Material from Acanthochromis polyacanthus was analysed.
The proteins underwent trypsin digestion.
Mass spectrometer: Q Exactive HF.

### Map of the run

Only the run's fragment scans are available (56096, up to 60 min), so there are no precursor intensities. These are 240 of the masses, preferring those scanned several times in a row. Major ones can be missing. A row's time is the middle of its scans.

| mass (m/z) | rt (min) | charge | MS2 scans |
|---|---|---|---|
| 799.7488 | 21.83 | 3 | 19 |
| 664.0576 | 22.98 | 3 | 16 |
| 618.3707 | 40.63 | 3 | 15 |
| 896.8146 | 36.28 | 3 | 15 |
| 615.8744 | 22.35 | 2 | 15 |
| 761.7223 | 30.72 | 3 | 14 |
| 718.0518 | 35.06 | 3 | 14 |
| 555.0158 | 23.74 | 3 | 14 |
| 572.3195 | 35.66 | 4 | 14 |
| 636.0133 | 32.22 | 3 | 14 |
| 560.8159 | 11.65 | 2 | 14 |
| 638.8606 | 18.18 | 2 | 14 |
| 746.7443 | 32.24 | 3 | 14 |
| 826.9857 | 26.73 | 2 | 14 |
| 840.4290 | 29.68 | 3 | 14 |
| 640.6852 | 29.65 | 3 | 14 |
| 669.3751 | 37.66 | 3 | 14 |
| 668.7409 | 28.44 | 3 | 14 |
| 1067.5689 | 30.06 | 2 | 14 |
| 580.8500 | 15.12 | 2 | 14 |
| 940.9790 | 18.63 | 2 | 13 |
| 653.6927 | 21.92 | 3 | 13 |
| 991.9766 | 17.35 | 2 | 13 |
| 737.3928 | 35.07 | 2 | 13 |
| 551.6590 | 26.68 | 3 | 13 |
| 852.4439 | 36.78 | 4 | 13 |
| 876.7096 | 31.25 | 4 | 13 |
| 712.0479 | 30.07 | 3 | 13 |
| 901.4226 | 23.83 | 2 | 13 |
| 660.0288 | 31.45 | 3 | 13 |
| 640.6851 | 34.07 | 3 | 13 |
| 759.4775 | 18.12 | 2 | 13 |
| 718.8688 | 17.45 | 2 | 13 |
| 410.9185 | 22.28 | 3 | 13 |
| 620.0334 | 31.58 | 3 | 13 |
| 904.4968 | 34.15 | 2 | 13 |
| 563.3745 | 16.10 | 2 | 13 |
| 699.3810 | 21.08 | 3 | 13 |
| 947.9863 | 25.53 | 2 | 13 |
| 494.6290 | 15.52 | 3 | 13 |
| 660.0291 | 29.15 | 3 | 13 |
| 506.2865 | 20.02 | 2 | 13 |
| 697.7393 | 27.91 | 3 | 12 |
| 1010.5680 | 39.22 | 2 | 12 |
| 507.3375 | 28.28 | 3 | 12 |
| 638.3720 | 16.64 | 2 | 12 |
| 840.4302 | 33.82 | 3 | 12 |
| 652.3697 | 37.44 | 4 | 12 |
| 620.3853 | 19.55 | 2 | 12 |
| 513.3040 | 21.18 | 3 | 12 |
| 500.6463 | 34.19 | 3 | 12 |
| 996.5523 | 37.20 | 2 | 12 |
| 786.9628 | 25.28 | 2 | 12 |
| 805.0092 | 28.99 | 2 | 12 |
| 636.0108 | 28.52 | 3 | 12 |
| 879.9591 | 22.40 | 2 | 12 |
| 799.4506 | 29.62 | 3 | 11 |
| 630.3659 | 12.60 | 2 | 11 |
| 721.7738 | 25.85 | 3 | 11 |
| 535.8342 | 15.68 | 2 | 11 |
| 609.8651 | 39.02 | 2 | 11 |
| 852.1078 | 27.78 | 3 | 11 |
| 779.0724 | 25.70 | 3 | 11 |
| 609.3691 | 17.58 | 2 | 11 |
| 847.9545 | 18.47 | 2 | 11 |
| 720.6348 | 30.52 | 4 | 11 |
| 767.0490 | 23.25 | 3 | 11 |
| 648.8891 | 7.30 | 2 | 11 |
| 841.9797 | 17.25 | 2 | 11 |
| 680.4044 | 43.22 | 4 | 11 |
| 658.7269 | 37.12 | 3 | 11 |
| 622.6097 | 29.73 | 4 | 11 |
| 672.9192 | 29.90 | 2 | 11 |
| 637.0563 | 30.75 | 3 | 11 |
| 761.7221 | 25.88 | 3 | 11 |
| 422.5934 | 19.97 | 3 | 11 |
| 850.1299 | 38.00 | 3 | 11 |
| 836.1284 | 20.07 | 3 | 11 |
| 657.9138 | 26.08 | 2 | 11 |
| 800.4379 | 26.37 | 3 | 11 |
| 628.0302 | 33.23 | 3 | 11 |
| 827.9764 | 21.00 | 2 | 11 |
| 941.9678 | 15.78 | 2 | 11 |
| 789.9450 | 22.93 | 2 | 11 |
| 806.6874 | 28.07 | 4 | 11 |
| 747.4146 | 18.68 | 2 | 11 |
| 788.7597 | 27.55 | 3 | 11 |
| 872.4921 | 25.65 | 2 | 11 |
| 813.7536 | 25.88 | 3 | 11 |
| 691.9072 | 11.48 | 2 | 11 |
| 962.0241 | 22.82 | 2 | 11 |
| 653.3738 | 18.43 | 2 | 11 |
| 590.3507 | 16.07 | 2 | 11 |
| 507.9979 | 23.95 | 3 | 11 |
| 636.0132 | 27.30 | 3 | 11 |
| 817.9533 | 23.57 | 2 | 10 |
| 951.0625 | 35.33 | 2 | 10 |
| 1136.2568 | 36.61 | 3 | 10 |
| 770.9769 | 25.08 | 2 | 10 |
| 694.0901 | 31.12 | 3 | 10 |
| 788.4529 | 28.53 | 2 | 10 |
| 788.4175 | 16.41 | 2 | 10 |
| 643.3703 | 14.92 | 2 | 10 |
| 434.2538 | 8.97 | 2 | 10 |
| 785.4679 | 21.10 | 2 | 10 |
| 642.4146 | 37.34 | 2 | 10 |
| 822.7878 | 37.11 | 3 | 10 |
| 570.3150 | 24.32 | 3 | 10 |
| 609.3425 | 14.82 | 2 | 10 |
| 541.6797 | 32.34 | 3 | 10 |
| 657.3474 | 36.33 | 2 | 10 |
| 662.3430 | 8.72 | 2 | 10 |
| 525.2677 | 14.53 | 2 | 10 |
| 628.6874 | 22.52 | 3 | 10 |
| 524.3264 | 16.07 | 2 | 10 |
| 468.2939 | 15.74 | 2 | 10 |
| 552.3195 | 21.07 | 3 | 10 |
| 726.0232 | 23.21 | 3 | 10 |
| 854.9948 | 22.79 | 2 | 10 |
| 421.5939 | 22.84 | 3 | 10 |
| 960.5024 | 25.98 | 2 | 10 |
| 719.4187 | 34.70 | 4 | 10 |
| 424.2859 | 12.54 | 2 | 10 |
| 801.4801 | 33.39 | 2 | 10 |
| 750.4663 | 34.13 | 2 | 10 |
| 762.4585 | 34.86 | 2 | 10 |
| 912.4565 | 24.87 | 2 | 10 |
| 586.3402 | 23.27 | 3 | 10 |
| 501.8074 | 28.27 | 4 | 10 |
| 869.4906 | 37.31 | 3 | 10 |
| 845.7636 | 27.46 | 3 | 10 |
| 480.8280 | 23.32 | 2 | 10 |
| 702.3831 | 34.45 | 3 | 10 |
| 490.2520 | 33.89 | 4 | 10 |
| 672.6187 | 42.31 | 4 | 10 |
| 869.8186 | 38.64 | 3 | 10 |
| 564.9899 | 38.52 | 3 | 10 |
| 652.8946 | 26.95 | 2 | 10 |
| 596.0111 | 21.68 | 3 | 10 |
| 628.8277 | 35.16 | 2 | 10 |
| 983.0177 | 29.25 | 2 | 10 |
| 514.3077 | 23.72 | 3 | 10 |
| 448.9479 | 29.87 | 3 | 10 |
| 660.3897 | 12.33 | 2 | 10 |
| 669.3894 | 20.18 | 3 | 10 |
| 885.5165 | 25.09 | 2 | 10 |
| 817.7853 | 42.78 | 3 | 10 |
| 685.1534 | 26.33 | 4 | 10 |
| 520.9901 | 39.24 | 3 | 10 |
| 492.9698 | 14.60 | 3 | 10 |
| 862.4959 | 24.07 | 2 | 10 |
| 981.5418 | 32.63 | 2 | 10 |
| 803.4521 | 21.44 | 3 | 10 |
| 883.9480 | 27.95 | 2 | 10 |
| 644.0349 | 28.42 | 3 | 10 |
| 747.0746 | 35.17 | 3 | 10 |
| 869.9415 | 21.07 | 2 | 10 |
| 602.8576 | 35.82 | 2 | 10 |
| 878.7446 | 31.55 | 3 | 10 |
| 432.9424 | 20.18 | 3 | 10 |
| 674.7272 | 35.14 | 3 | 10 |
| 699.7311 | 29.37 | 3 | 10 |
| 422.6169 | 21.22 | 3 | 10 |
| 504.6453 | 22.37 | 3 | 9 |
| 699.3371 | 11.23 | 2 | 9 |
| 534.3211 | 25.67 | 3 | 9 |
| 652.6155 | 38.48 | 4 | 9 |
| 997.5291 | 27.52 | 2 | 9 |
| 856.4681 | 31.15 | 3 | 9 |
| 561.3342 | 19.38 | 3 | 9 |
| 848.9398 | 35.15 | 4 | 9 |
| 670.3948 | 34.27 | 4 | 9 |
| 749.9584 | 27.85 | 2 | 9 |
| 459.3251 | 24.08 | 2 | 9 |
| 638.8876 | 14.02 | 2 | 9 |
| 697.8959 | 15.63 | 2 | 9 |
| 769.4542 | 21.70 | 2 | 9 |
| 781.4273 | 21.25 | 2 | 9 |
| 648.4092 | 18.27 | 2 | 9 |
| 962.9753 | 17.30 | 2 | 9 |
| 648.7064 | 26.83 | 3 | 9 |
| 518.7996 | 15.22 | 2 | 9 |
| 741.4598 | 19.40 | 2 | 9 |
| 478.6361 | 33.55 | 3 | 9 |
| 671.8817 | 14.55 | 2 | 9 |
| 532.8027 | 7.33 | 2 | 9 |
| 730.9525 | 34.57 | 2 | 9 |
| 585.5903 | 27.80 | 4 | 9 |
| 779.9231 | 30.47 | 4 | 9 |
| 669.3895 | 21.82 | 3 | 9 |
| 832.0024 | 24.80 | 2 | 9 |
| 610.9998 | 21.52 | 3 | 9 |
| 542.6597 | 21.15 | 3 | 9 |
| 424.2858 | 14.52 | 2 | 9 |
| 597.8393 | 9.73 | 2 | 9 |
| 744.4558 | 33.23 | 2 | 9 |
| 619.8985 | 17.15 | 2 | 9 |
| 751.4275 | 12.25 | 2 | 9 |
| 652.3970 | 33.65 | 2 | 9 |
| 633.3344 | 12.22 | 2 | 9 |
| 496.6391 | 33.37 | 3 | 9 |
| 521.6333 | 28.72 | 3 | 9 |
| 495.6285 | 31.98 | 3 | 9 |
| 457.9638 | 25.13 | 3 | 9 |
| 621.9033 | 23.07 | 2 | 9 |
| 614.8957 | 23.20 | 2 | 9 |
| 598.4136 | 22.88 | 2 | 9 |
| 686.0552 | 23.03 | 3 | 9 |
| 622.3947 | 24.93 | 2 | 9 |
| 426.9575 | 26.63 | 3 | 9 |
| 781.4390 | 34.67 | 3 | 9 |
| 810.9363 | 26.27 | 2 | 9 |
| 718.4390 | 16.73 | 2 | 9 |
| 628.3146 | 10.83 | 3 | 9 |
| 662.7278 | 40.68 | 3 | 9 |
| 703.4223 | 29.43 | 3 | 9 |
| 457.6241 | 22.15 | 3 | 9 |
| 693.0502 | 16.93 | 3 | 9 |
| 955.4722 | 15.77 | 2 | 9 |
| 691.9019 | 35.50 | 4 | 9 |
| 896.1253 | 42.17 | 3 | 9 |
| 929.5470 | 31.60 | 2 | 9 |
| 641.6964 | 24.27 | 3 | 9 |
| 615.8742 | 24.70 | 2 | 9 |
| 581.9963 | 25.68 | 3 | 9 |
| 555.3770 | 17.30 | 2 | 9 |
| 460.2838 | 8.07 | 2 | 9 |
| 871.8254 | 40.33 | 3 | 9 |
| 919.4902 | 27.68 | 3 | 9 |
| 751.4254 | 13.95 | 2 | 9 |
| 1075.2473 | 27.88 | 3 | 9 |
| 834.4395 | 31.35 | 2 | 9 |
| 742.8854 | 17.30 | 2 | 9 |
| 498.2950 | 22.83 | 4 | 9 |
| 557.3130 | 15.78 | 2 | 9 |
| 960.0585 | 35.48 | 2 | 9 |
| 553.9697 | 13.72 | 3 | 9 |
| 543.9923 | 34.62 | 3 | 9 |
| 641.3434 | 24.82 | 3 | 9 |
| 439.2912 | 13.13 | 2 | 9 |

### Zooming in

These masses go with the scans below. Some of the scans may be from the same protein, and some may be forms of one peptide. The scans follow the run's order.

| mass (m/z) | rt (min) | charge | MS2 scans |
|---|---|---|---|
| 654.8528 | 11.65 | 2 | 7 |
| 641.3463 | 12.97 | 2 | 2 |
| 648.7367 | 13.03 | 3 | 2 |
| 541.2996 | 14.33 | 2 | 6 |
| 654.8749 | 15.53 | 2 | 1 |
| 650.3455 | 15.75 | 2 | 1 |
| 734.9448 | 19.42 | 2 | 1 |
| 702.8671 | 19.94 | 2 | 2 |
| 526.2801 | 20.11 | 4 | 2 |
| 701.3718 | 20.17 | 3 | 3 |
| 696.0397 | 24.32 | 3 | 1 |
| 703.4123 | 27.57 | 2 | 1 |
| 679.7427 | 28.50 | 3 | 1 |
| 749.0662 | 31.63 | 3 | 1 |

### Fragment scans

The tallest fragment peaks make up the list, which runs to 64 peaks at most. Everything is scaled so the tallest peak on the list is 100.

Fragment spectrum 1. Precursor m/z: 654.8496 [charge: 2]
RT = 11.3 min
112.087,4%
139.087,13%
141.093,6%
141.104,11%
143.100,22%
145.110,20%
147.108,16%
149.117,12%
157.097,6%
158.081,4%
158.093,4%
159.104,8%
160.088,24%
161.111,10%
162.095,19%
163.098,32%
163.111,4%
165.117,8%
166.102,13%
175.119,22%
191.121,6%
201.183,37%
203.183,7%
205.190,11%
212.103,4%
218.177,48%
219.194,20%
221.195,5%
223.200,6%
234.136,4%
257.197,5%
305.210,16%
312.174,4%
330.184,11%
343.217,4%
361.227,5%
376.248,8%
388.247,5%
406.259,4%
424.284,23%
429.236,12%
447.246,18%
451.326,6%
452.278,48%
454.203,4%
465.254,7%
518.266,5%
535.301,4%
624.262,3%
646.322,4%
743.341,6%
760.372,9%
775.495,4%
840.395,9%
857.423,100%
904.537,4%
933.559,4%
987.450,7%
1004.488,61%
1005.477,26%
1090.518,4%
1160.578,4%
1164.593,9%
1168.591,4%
Top candidate: [iTRAQ8plex]-FPNQNQTR (prob. 99%)
Protein: Cytochrome c oxidase subunit (A0A3Q1G670)
Matched peaks:
ion	m/z
y1+	175.119
y4+	518.266
y5+	646.322
y6+	760.372
y7+	857.423
b1+	452.278
y1-NH3+	158.093
y6-NH3+	743.341
y7-NH3+	840.395
a1+	424.284
PNQN internal	454.203
imm R-NH3	112.087
cleaved tag	305.210

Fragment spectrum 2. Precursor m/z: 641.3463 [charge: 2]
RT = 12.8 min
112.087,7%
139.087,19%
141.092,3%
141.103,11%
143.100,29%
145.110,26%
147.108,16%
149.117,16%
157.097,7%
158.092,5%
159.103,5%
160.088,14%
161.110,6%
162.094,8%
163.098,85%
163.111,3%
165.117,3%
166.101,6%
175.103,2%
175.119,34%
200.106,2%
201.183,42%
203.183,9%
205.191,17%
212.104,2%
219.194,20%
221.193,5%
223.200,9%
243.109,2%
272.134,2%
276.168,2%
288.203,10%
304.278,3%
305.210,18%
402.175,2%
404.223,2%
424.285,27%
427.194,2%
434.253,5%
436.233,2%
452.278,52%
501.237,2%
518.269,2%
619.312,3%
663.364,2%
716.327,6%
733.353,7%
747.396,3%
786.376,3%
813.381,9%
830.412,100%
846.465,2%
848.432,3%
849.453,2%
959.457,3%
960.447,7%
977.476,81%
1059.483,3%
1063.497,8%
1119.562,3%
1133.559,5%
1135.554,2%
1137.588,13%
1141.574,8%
Top candidate: [iTRAQ8plex]-FPNTNQTR (prob. 99%)
Protein: a variant or close relative of Cytochrome c oxidase subunit (A0A3Q1G670)
Matched peaks:
ion	m/z
y1+	175.119
y2+	276.168
y3+	404.223
y4+	518.269
y5+	619.312
y6+	733.353
y7+	830.412
b1+	452.278
b3+	663.364
y1-NH3+	158.092
y4-NH3+	501.237
y6-NH3+	716.327
y7-NH3+	813.381
b4-NH3+	747.396
a1+	424.285
PNTN internal	427.194
imm R-NH3	112.087
cleaved tag	305.210

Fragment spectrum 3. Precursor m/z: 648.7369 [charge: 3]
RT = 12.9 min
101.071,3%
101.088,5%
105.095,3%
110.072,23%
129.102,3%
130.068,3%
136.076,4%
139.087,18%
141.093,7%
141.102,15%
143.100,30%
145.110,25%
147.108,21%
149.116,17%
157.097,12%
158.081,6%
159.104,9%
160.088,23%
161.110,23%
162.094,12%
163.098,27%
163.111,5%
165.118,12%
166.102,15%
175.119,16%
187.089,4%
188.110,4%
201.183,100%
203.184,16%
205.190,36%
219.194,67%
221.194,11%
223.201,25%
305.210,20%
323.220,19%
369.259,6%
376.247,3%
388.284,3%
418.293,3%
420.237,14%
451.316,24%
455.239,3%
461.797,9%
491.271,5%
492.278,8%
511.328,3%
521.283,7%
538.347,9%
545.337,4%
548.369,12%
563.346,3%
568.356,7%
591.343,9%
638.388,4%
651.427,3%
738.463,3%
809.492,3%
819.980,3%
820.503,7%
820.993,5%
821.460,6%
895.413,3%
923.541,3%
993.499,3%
Top candidate: [iTRAQ8plex]-K[iTRAQ8plex]GQVNASISK[iTRAQ8plex] (prob. 90%)
Protein: CDGSH iron-sulfur domain-containing protein 2 (A0A3Q1EQZ1)
Matched peaks:
ion	m/z
y1+	451.316
y2+	538.347
y3+	651.427
y4+	738.463
y5+	809.492
y6+	923.541
b1++	369.259
b3++	461.797
b4++	511.328
b5++	568.356
b7-H2O++	638.388
imm Q	101.071
cleaved tag	305.210

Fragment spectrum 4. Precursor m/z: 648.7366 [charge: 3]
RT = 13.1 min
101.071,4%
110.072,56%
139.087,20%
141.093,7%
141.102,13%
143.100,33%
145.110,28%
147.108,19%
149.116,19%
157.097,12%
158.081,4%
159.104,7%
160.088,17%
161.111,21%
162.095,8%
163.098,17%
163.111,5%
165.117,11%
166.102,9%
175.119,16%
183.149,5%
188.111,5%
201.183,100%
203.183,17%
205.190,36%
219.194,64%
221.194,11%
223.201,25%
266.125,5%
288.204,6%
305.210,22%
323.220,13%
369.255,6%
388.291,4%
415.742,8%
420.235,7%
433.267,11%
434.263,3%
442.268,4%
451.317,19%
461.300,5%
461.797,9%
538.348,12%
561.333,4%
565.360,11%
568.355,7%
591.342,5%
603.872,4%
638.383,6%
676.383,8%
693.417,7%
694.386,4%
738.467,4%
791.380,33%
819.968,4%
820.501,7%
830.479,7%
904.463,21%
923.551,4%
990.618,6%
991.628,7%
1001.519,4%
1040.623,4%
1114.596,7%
The same precursor as scan 3 and at about the same time. The peaks in common include that scan's b1++, b3++, b5++, y1+, y2+, y4+ and y6+.
Top candidate: [iTRAQ8plex]-K[iTRAQ8plex]GQVNASISK[iTRAQ8plex] (prob. 90%)
Protein: CDGSH iron-sulfur domain-containing protein 2 (A0A3Q1EQZ1)
Matched peaks:
ion	m/z
y1+	451.317
y2+	538.348
y4+	738.467
y6+	923.551
b1++	369.255
b3++	461.797
b5++	568.355
b6++	603.872
b7-H2O++	638.383
imm Q	101.071
cleaved tag	305.210
Likely co-fragmented peptide: [iTRAQ8plex]-QQDDIPIHQK[iTRAQ8plex]N, charge 3, m/z 648.70; its peaks: y2+ 565.360, y3+ 693.417, b4+ 791.380, y4+ 830.479, b5+ 904.463, b6+ 1001.519, b7+ 1114.596

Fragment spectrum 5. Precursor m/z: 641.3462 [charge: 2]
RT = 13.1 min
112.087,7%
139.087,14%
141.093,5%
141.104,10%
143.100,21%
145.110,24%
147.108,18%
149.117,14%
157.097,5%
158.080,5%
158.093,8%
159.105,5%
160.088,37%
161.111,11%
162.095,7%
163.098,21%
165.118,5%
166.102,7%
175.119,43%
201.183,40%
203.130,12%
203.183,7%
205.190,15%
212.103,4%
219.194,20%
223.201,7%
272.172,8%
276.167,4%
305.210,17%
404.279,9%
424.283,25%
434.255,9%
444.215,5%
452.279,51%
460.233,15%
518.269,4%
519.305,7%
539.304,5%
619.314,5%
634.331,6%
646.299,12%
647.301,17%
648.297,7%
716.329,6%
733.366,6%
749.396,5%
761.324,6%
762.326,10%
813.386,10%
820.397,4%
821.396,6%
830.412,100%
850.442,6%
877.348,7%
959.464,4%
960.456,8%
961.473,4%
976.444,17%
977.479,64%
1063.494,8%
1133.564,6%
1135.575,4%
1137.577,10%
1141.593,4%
The same precursor as scan 2 and at about the same time. The peaks in common include that scan's b1+, y1+, y2+, y4+, y5+, y6+ and y7+.
Top candidate: [iTRAQ8plex]-FPNTNQTR (prob. 99%)
Protein: a variant or close relative of Cytochrome c oxidase subunit (A0A3Q1G670)
Matched peaks:
ion	m/z
y1+	175.119
y2+	276.167
y4+	518.269
y5+	619.314
y6+	733.366
y7+	830.412
b1+	452.279
y1-NH3+	158.093
y6-NH3+	716.329
y7-NH3+	813.386
a1+	424.283
imm R-NH3	112.087

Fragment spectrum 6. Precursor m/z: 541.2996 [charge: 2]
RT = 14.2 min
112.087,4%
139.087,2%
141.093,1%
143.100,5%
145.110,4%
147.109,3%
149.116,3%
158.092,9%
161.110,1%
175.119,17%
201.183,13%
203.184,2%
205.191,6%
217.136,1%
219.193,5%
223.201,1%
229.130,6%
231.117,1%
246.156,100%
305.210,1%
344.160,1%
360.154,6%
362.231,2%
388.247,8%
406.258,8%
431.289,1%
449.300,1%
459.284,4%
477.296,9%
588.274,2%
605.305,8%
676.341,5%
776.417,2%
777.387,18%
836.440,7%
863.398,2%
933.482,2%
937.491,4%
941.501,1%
Top candidate: [iTRAQ8plex]-TAPFDAR (prob. 95%)
Protein: Cytochrome c oxidase subunit (A0A3Q1G670)
Matched peaks:
ion	m/z
y1+	175.119
y2+	246.156
y5+	605.305
y6+	676.341
b1+	406.258
b2+	477.296
b5+	836.440
y1-NH3+	158.092
y2-NH3+	229.130
y3-NH3+	344.160
y5-NH3+	588.274
b2-H2O+	459.284
a2+	449.300
PFD internal	360.154
imm R-NH3	112.087
cleaved tag	305.210

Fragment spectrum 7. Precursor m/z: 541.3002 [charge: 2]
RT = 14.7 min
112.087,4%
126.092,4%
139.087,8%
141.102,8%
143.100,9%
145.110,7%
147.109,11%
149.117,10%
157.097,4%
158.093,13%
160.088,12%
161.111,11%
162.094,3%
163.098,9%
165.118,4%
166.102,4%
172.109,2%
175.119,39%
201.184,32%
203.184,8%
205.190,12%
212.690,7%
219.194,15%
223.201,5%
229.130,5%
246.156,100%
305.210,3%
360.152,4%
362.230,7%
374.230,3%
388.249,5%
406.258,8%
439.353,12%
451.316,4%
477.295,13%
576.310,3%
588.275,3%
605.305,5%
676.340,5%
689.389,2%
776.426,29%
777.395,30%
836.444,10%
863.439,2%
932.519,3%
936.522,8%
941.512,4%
Same precursor as scan 6 and at about the same time. Shared peaks include scan 6's b1+, b2+, b5+, y1+, y2+, y5+ and y6+.
Top candidate: [iTRAQ8plex]-TAPFDAR (prob. 95%)
Protein: Cytochrome c oxidase subunit (A0A3Q1G670)
Matched peaks:
ion	m/z
y1+	175.119
y2+	246.156
y5+	605.305
y6+	676.340
b1+	406.258
b2+	477.295
b5+	836.444
y1-NH3+	158.093
y2-NH3+	229.130
y5-NH3+	588.275
PFD internal	360.152
imm R-NH3	112.087
cleaved tag	305.210

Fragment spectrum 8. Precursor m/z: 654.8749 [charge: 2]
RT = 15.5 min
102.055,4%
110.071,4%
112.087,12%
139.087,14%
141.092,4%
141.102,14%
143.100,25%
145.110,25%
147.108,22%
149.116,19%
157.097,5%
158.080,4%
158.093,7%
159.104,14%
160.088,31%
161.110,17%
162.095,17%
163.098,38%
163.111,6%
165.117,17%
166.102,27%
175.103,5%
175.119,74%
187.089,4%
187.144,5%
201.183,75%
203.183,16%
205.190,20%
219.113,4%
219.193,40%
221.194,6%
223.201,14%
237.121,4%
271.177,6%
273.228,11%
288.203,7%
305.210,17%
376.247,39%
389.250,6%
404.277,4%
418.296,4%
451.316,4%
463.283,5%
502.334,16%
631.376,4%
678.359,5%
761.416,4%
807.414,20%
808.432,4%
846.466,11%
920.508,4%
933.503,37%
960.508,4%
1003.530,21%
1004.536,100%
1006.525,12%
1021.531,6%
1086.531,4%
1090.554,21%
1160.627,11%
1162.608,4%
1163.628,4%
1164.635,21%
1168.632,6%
Top candidate: [iTRAQ8plex]-ASSQELTIR (prob. 99%)
Protein: Cell adhesion molecule 2b (A0A3Q1GMP8)
Matched peaks:
ion	m/z
y1+	175.119
y2+	288.203
y3+	389.250
y4+	502.334
y5+	631.376
y7+	846.466
y8+	933.503
b1+	376.247
b2+	463.283
b5+	807.414
b6+	920.508
y1-NH3+	158.093
y2-NH3+	271.177
b7-H2O+	1003.530
imm E	102.055
imm R-NH3	112.087
cleaved tag	305.210

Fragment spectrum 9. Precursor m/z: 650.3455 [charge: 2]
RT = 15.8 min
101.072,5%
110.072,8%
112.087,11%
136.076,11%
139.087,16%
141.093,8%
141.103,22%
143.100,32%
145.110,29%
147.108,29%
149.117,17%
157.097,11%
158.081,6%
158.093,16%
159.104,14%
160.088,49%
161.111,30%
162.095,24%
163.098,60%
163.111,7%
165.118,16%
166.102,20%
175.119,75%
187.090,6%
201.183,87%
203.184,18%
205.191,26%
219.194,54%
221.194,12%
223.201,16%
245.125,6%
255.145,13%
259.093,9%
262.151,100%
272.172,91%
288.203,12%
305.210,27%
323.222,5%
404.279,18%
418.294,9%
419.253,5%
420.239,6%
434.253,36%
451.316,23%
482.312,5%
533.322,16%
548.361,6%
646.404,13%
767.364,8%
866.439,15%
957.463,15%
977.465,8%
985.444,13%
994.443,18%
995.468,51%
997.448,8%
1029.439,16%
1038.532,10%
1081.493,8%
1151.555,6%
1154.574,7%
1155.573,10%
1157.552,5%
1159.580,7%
Top candidate: [iTRAQ8plex]-EVLYNDSR (prob. 98%)
Protein: GRIP1 associated protein 1 (A0A3Q1H340)
Matched peaks:
ion	m/z
y1+	175.119
y2+	262.151
y6+	767.364
y7+	866.439
b1+	434.253
b2+	533.322
b3+	646.404
b6+	1038.532
y1-NH3+	158.093
y2-NH3+	245.125
imm R-NH3	112.087
imm Y	136.076
cleaved tag	305.210

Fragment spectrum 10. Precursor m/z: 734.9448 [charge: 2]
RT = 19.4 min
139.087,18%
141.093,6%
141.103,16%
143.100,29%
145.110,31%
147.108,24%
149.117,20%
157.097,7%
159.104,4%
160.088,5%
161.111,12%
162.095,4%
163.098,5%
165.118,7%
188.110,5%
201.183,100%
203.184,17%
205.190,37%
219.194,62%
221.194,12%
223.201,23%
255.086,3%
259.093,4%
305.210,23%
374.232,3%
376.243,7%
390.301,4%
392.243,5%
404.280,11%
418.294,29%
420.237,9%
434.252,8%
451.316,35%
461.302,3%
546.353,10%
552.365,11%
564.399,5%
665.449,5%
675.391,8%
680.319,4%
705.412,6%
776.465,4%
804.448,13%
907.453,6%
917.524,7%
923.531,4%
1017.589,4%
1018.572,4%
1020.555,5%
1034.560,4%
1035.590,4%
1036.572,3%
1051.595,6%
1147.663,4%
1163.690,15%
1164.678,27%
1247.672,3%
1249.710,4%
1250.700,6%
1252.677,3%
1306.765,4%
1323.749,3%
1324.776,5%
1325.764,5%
Top candidate: [iTRAQ8plex]-LQEEITK[iTRAQ8plex] (prob. 99%)
Protein: GRIP1 associated protein 1 (A0A3Q1H340)
Matched peaks:
ion	m/z
y1+	451.316
y2+	552.365
y3+	665.449
y5+	923.531
y6+	1051.595
b1+	418.294
b2+	546.353
b3+	675.391
b4+	804.448
b5+	917.524
b6+	1018.572
y6-NH3+	1034.560
a1+	390.301
cleaved tag	305.210

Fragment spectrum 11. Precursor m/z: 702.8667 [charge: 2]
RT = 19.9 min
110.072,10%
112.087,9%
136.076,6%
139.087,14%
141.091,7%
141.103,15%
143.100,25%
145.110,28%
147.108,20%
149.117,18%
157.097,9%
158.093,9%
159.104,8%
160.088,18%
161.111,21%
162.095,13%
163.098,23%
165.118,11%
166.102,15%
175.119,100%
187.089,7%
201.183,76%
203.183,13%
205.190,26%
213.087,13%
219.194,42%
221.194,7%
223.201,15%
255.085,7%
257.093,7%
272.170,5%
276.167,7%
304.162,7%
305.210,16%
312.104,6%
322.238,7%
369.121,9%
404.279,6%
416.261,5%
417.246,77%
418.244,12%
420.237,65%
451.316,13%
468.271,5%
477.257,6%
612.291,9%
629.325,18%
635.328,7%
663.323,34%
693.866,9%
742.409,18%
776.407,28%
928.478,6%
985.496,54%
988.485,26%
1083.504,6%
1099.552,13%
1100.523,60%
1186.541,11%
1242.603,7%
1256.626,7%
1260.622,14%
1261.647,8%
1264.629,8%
Top candidate: [iTRAQ8plex]-DGGELPDIER (prob. 99%)
Protein: Cell adhesion molecule 2b (A0A3Q1GMP8)
Matched peaks:
ion	m/z
y1+	175.119
y2+	304.162
y3+	417.246
y5+	629.325
y6+	742.409
y8+	928.478
y9+	985.496
b1+	420.237
b2+	477.257
b4+	663.323
b5+	776.407
b7+	988.485
y1-NH3+	158.093
y5-NH3+	612.291
a4+	635.328
prec-H2O++	693.866
imm R-NH3	112.087
cleaved tag	305.210

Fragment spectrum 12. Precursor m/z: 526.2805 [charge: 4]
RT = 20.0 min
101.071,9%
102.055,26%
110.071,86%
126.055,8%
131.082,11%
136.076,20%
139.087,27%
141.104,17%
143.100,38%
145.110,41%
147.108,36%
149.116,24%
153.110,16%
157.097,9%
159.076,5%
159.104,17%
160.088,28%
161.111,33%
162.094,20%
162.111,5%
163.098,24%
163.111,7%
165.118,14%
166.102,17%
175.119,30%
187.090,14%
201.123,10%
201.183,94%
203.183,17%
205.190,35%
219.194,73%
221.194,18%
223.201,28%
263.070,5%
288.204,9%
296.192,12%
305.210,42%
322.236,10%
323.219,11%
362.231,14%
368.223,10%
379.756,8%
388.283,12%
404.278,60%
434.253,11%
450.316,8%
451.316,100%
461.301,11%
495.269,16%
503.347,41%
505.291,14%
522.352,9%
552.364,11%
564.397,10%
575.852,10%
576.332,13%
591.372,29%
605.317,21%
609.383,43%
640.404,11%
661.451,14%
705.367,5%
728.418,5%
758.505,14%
Top candidate: [iTRAQ8plex]-VVHSFDM[Oxidation]EDIGTK[iTRAQ8plex] (prob. 99%)
Protein: CDGSH iron-sulfur domain-containing protein 2 (A0A3Q1EQZ1)
Matched peaks:
ion	m/z
y1+	451.316
y2+	552.364
y3+	609.383
b1+	404.278
b2+	503.347
b3+	640.404
b6++	495.269
y3-H2O+	591.372
y3-H2O++	296.192
imm E	102.055
imm H	110.071
cleaved tag	305.210

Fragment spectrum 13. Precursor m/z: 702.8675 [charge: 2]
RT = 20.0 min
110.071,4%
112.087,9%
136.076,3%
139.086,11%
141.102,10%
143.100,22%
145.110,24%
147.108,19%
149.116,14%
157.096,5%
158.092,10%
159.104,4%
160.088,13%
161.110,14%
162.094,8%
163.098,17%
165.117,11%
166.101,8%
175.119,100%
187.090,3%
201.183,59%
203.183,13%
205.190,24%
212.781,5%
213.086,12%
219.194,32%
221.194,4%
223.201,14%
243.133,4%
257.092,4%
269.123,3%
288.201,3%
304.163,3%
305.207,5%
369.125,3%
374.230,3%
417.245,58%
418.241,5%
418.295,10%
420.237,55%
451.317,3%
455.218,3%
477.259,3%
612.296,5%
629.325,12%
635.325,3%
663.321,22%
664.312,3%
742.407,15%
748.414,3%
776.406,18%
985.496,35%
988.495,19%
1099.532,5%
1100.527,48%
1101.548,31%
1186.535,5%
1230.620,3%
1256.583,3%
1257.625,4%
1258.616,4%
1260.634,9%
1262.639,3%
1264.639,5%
The same precursor as scan 11 and at about the same time. Shared peaks include that scan's b5+, b7+, y1+, y2+, y3+, y5+, y6+ and y9+.
Top candidate: [iTRAQ8plex]-DGGELPDIER (prob. 99%)
Protein: Cell adhesion molecule 2b (A0A3Q1GMP8)
Matched peaks:
ion	m/z
y1+	175.119
y2+	304.163
y3+	417.245
y5+	629.325
y6+	742.407
y9+	985.496
b1+	420.237
b2+	477.259
b4+	663.321
b5+	776.406
b7+	988.495
b9+	1230.620
y1-NH3+	158.092
y5-NH3+	612.296
a4+	635.325
a5+	748.414
PD internal	213.086
EL internal	243.133
imm R-NH3	112.087

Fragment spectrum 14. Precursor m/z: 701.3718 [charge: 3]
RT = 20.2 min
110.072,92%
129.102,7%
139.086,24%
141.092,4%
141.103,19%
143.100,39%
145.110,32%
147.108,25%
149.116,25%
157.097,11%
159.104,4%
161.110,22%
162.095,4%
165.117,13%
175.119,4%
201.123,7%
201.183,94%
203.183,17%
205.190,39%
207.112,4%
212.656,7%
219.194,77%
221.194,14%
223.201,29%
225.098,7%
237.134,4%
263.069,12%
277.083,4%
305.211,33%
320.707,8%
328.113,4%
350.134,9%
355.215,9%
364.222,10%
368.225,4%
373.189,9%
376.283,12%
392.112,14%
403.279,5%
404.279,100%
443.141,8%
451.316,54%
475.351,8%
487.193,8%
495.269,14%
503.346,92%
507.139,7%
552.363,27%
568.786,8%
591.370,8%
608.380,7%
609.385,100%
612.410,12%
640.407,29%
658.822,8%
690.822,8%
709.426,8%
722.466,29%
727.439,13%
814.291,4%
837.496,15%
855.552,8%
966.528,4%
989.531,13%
The same neutral mass as scan 12, at another charge and at about the same time. Recurring here: scan 12's b1+, b2+, b3+, b6++, y1+, y2+ and y3+.
Top candidate: [iTRAQ8plex]-VVHSFDM[Oxidation]EDIGTK[iTRAQ8plex] (prob. 99%)
Protein: CDGSH iron-sulfur domain-containing protein 2 (A0A3Q1EQZ1)
Matched peaks:
ion	m/z
y1+	451.316
y2+	552.363
y3+	609.385
y4+	722.466
y5+	837.496
y6+	966.528
b1+	404.279
b2+	503.346
b3+	640.407
b3++	320.707
b4+	727.439
b4++	364.222
b6+	989.531
b6++	495.269
b7++	568.786
b9++	690.822
y3-H2O+	591.370
b4-H2O+	709.426
b4-H2O++	355.215
a1+	376.283
a2+	475.351
a3+	612.410
HS internal	225.098
VH internal	237.134
DM[Oxidation] internal	263.069
M[Oxidation]E internal	277.083
SFD internal	350.134
DM[Oxidation]E internal	392.112
HSFD internal	487.193
DM[Oxidation]ED internal	507.139
imm H	110.072
cleaved tag	305.211

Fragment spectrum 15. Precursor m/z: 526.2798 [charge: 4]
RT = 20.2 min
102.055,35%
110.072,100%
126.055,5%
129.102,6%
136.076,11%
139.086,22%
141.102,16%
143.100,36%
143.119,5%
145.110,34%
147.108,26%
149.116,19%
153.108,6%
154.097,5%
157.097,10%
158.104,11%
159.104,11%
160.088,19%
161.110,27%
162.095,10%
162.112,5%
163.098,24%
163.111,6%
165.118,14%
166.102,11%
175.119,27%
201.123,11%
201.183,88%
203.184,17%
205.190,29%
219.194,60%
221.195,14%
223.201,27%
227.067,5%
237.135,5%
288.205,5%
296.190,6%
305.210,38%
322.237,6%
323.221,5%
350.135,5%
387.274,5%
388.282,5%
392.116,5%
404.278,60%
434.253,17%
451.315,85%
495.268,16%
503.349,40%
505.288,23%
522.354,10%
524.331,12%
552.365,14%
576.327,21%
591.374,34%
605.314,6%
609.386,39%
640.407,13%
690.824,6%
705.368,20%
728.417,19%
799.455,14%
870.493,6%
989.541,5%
The same precursor as scan 12 and at about the same time. The peaks in common include that scan's b1+, b2+, b3+, b6++, y1+, y2+ and y3+.
Top candidate: [iTRAQ8plex]-VVHSFDM[Oxidation]EDIGTK[iTRAQ8plex] (prob. 99%)
Protein: CDGSH iron-sulfur domain-containing protein 2 (A0A3Q1EQZ1)
Matched peaks:
ion	m/z
y1+	451.315
y2+	552.365
y3+	609.386
b1+	404.278
b2+	503.349
b3+	640.407
b6+	989.541
b6++	495.268
b9++	690.824
y3-H2O+	591.374
y3-H2O++	296.190
SFD internal	350.135
imm E	102.055
imm H	110.072
cleaved tag	305.210

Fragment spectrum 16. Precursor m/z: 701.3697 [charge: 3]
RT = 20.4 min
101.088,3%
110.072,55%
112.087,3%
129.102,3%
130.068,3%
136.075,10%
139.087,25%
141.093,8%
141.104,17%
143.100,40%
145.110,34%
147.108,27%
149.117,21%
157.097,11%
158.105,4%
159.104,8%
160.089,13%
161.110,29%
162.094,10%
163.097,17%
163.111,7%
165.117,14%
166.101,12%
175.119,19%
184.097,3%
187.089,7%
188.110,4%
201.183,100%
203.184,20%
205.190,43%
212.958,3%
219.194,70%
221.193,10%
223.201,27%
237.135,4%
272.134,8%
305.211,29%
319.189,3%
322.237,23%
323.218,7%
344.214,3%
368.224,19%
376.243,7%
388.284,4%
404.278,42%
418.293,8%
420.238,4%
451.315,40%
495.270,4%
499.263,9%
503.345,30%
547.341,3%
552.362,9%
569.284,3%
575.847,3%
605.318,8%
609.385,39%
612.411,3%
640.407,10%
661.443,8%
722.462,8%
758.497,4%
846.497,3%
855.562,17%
The same neutral mass as scan 15, in a different charge state and at about the same time. Shared peaks include that scan's b1+, b2+, b3+, b6++, y1+, y2+ and y3+.
Top candidate: [iTRAQ8plex]-VVHSFDM[Oxidation]EDIGTK[iTRAQ8plex] (prob. 99%)
Protein: CDGSH iron-sulfur domain-containing protein 2 (A0A3Q1EQZ1)
Matched peaks:
ion	m/z
y1+	451.315
y2+	552.362
y3+	609.385
y4+	722.462
b1+	404.278
b2+	503.345
b3+	640.407
b6++	495.270
a3+	612.411
imm H	110.072
cleaved tag	305.211

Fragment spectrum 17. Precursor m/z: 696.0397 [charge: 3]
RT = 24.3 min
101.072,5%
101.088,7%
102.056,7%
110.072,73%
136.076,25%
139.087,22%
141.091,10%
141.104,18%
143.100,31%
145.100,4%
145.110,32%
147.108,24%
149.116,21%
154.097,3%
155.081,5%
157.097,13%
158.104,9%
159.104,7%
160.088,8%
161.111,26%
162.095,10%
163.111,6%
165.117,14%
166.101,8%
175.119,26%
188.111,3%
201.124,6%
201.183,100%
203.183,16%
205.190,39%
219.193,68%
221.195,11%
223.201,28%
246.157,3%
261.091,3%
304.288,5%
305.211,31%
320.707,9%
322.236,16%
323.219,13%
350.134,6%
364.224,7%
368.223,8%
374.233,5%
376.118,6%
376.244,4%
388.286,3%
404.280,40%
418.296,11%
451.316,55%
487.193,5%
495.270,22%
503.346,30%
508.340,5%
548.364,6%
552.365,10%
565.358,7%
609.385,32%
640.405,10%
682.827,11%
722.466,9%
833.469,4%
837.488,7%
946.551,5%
Relative to scan 16, the neutral mass is about 15.99 Da lighter. Recurring here: that scan's b1+, b2+, b3+, b6++, y1+, y2+, y3+ and y4+.
Top candidate: [iTRAQ8plex]-VVHSFDMEDIGTK[iTRAQ8plex] (prob. 99%)
Protein: CDGSH iron-sulfur domain-containing protein 2 (A0A3Q1EQZ1)
Matched peaks:
ion	m/z
y1+	451.316
y2+	552.365
y3+	609.385
y4+	722.466
y5+	837.488
b1+	404.280
b2+	503.346
b3+	640.405
b3++	320.707
b4++	364.224
b6++	495.270
b9++	682.827
SFD internal	350.134
DME internal	376.118
HSFD internal	487.193
imm E	102.056
imm H	110.072
cleaved tag	305.211

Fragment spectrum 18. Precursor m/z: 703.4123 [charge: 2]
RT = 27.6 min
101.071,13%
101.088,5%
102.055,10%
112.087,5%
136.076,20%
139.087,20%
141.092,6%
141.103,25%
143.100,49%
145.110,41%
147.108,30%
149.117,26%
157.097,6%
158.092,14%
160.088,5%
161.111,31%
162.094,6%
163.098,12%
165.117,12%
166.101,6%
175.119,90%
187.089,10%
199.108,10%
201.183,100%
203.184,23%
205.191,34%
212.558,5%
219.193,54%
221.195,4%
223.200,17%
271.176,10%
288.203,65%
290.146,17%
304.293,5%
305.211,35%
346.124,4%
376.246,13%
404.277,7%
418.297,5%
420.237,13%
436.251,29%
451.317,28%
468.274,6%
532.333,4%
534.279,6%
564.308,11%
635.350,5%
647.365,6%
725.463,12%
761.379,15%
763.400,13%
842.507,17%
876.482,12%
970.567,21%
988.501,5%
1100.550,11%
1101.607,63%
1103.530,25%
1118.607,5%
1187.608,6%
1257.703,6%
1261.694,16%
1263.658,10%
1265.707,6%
Top candidate: [iTRAQ8plex]-MQAQLLELR (prob. 99%)
Protein: GRIP1 associated protein 1 (A0A3Q1H340)
Matched peaks:
ion	m/z
y1+	175.119
y2+	288.203
y7+	842.507
y8+	970.567
b1+	436.251
b2+	564.308
b3+	635.350
b4+	763.400
b5+	876.482
b7+	1118.607
y1-NH3+	158.092
y2-NH3+	271.176
b7-NH3+	1101.607
imm Q	101.071
imm E	102.055
imm R-NH3	112.087
cleaved tag	305.211

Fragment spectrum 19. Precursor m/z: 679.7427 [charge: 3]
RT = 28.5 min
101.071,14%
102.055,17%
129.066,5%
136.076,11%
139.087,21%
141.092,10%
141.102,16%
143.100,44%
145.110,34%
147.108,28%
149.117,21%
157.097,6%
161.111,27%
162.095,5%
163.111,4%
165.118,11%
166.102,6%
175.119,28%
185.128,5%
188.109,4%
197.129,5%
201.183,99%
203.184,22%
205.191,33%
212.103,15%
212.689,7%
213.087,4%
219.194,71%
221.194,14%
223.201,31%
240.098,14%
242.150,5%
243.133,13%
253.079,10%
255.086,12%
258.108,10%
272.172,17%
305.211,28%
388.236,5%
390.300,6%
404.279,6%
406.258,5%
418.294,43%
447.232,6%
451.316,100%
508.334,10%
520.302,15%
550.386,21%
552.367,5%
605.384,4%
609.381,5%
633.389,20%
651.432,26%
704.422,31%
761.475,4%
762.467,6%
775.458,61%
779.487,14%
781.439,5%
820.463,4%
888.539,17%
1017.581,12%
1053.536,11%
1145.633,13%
Top candidate: [iTRAQ8plex]-TNLAALEQIQTVK[iTRAQ8plex] (prob. 99%)
Protein: GRIP1 associated protein 1 (A0A3Q1H340)
Matched peaks:
ion	m/z
y1+	451.316
y2+	550.386
y3+	651.432
y4+	779.487
b1+	406.258
b2+	520.302
b3+	633.389
b4+	704.422
b5+	775.458
b6+	888.539
b7+	1017.581
b8+	1145.633
y4-H2O+	761.475
y4-NH3+	762.467
a3+	605.384
imm Q	101.071
imm E	102.055
cleaved tag	305.211

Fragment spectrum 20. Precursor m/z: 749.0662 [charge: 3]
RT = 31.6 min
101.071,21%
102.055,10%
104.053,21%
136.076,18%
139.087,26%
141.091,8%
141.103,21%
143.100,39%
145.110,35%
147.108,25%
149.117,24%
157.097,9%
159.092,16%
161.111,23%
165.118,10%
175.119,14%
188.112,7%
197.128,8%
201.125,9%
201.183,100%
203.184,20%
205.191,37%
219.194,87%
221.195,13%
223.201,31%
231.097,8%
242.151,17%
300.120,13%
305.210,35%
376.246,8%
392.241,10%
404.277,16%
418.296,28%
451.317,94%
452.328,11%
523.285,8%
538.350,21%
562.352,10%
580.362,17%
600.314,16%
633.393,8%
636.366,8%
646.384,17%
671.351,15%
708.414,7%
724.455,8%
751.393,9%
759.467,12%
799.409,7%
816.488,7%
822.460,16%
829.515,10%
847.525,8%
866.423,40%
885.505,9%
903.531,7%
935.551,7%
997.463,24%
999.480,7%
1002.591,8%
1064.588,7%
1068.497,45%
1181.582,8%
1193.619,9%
Top candidate: [iTRAQ8plex]-SMLDDMAIQLNQEK[iTRAQ8plex] at M+1 (prob. 95%)
Protein: GRIP1 associated protein 1 (A0A3Q1H340)
Matched peaks:
ion	m/z
y1+	451.317
y2+	580.362
y3+	708.414
y4+	822.460
y5+	935.551
b1+	392.241
b2+	523.285
b3+	636.366
b4+	751.393
b5+	866.423
b6+	997.463
b7+	1068.497
b8+	1181.582
y2-H2O+	562.352
imm Q	101.071
imm E	102.055
imm M	104.053
cleaved tag	305.210

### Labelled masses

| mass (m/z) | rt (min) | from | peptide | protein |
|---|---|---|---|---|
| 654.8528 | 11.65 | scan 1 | [iTRAQ8plex]-FPNQNQTR | Cytochrome c oxidase subunit (A0A3Q1G670) |
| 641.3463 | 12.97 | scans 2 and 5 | [iTRAQ8plex]-FPNTNQTR | a variant or close relative of Cytochrome c oxidase subunit (A0A3Q1G670) |
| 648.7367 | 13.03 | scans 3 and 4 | [iTRAQ8plex]-K[iTRAQ8plex]GQVNASISK[iTRAQ8plex] | CDGSH iron-sulfur domain-containing protein 2 (A0A3Q1EQZ1) |
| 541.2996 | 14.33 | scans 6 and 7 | [iTRAQ8plex]-TAPFDAR | Cytochrome c oxidase subunit (A0A3Q1G670) |
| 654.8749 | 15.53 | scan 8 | [iTRAQ8plex]-ASSQELTIR | Cell adhesion molecule 2b (A0A3Q1GMP8) |
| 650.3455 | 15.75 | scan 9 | [iTRAQ8plex]-EVLYNDSR | GRIP1 associated protein 1 (A0A3Q1H340) |
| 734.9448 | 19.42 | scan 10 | [iTRAQ8plex]-LQEEITK[iTRAQ8plex] | GRIP1 associated protein 1 (A0A3Q1H340) |
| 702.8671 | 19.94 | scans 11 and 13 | [iTRAQ8plex]-DGGELPDIER | Cell adhesion molecule 2b (A0A3Q1GMP8) |
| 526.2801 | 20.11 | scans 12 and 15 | [iTRAQ8plex]-VVHSFDM[Oxidation]EDIGTK[iTRAQ8plex] | CDGSH iron-sulfur domain-containing protein 2 (A0A3Q1EQZ1) |
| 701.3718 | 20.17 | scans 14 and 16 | [iTRAQ8plex]-VVHSFDM[Oxidation]EDIGTK[iTRAQ8plex] | CDGSH iron-sulfur domain-containing protein 2 (A0A3Q1EQZ1) |
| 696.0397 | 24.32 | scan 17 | [iTRAQ8plex]-VVHSFDMEDIGTK[iTRAQ8plex] | CDGSH iron-sulfur domain-containing protein 2 (A0A3Q1EQZ1) |
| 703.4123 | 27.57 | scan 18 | [iTRAQ8plex]-MQAQLLELR | GRIP1 associated protein 1 (A0A3Q1H340) |
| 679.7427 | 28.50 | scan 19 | [iTRAQ8plex]-TNLAALEQIQTVK[iTRAQ8plex] | GRIP1 associated protein 1 (A0A3Q1H340) |
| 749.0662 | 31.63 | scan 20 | [iTRAQ8plex]-SMLDDMAIQLNQEK[iTRAQ8plex] at M+1 | GRIP1 associated protein 1 (A0A3Q1H340) |

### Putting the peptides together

- Scans 1, 2, 5, 6 and 7: 3 peptides of Cytochrome c oxidase subunit (A0A3Q1G670) or of its close relatives.
- Scans 3, 4, 12, 14, 15, 16 and 17: 2 peptides of CDGSH iron-sulfur domain-containing protein 2 (A0A3Q1EQZ1). These scans cover residues 83-92 and 97-109 of its 149 residues.
- Scans 8, 11 and 13: 2 peptides of Cell adhesion molecule 2b (A0A3Q1GMP8). These scans cover residues 91-99 and 269-278 of its 408 residues.
- Scans 9, 10, 18, 19 and 20: 5 peptides of GRIP1 associated protein 1 (A0A3Q1H340). These scans cover residues 15-23, 258-264, 284-291, 374-386 and 465-478 of its 585 residues.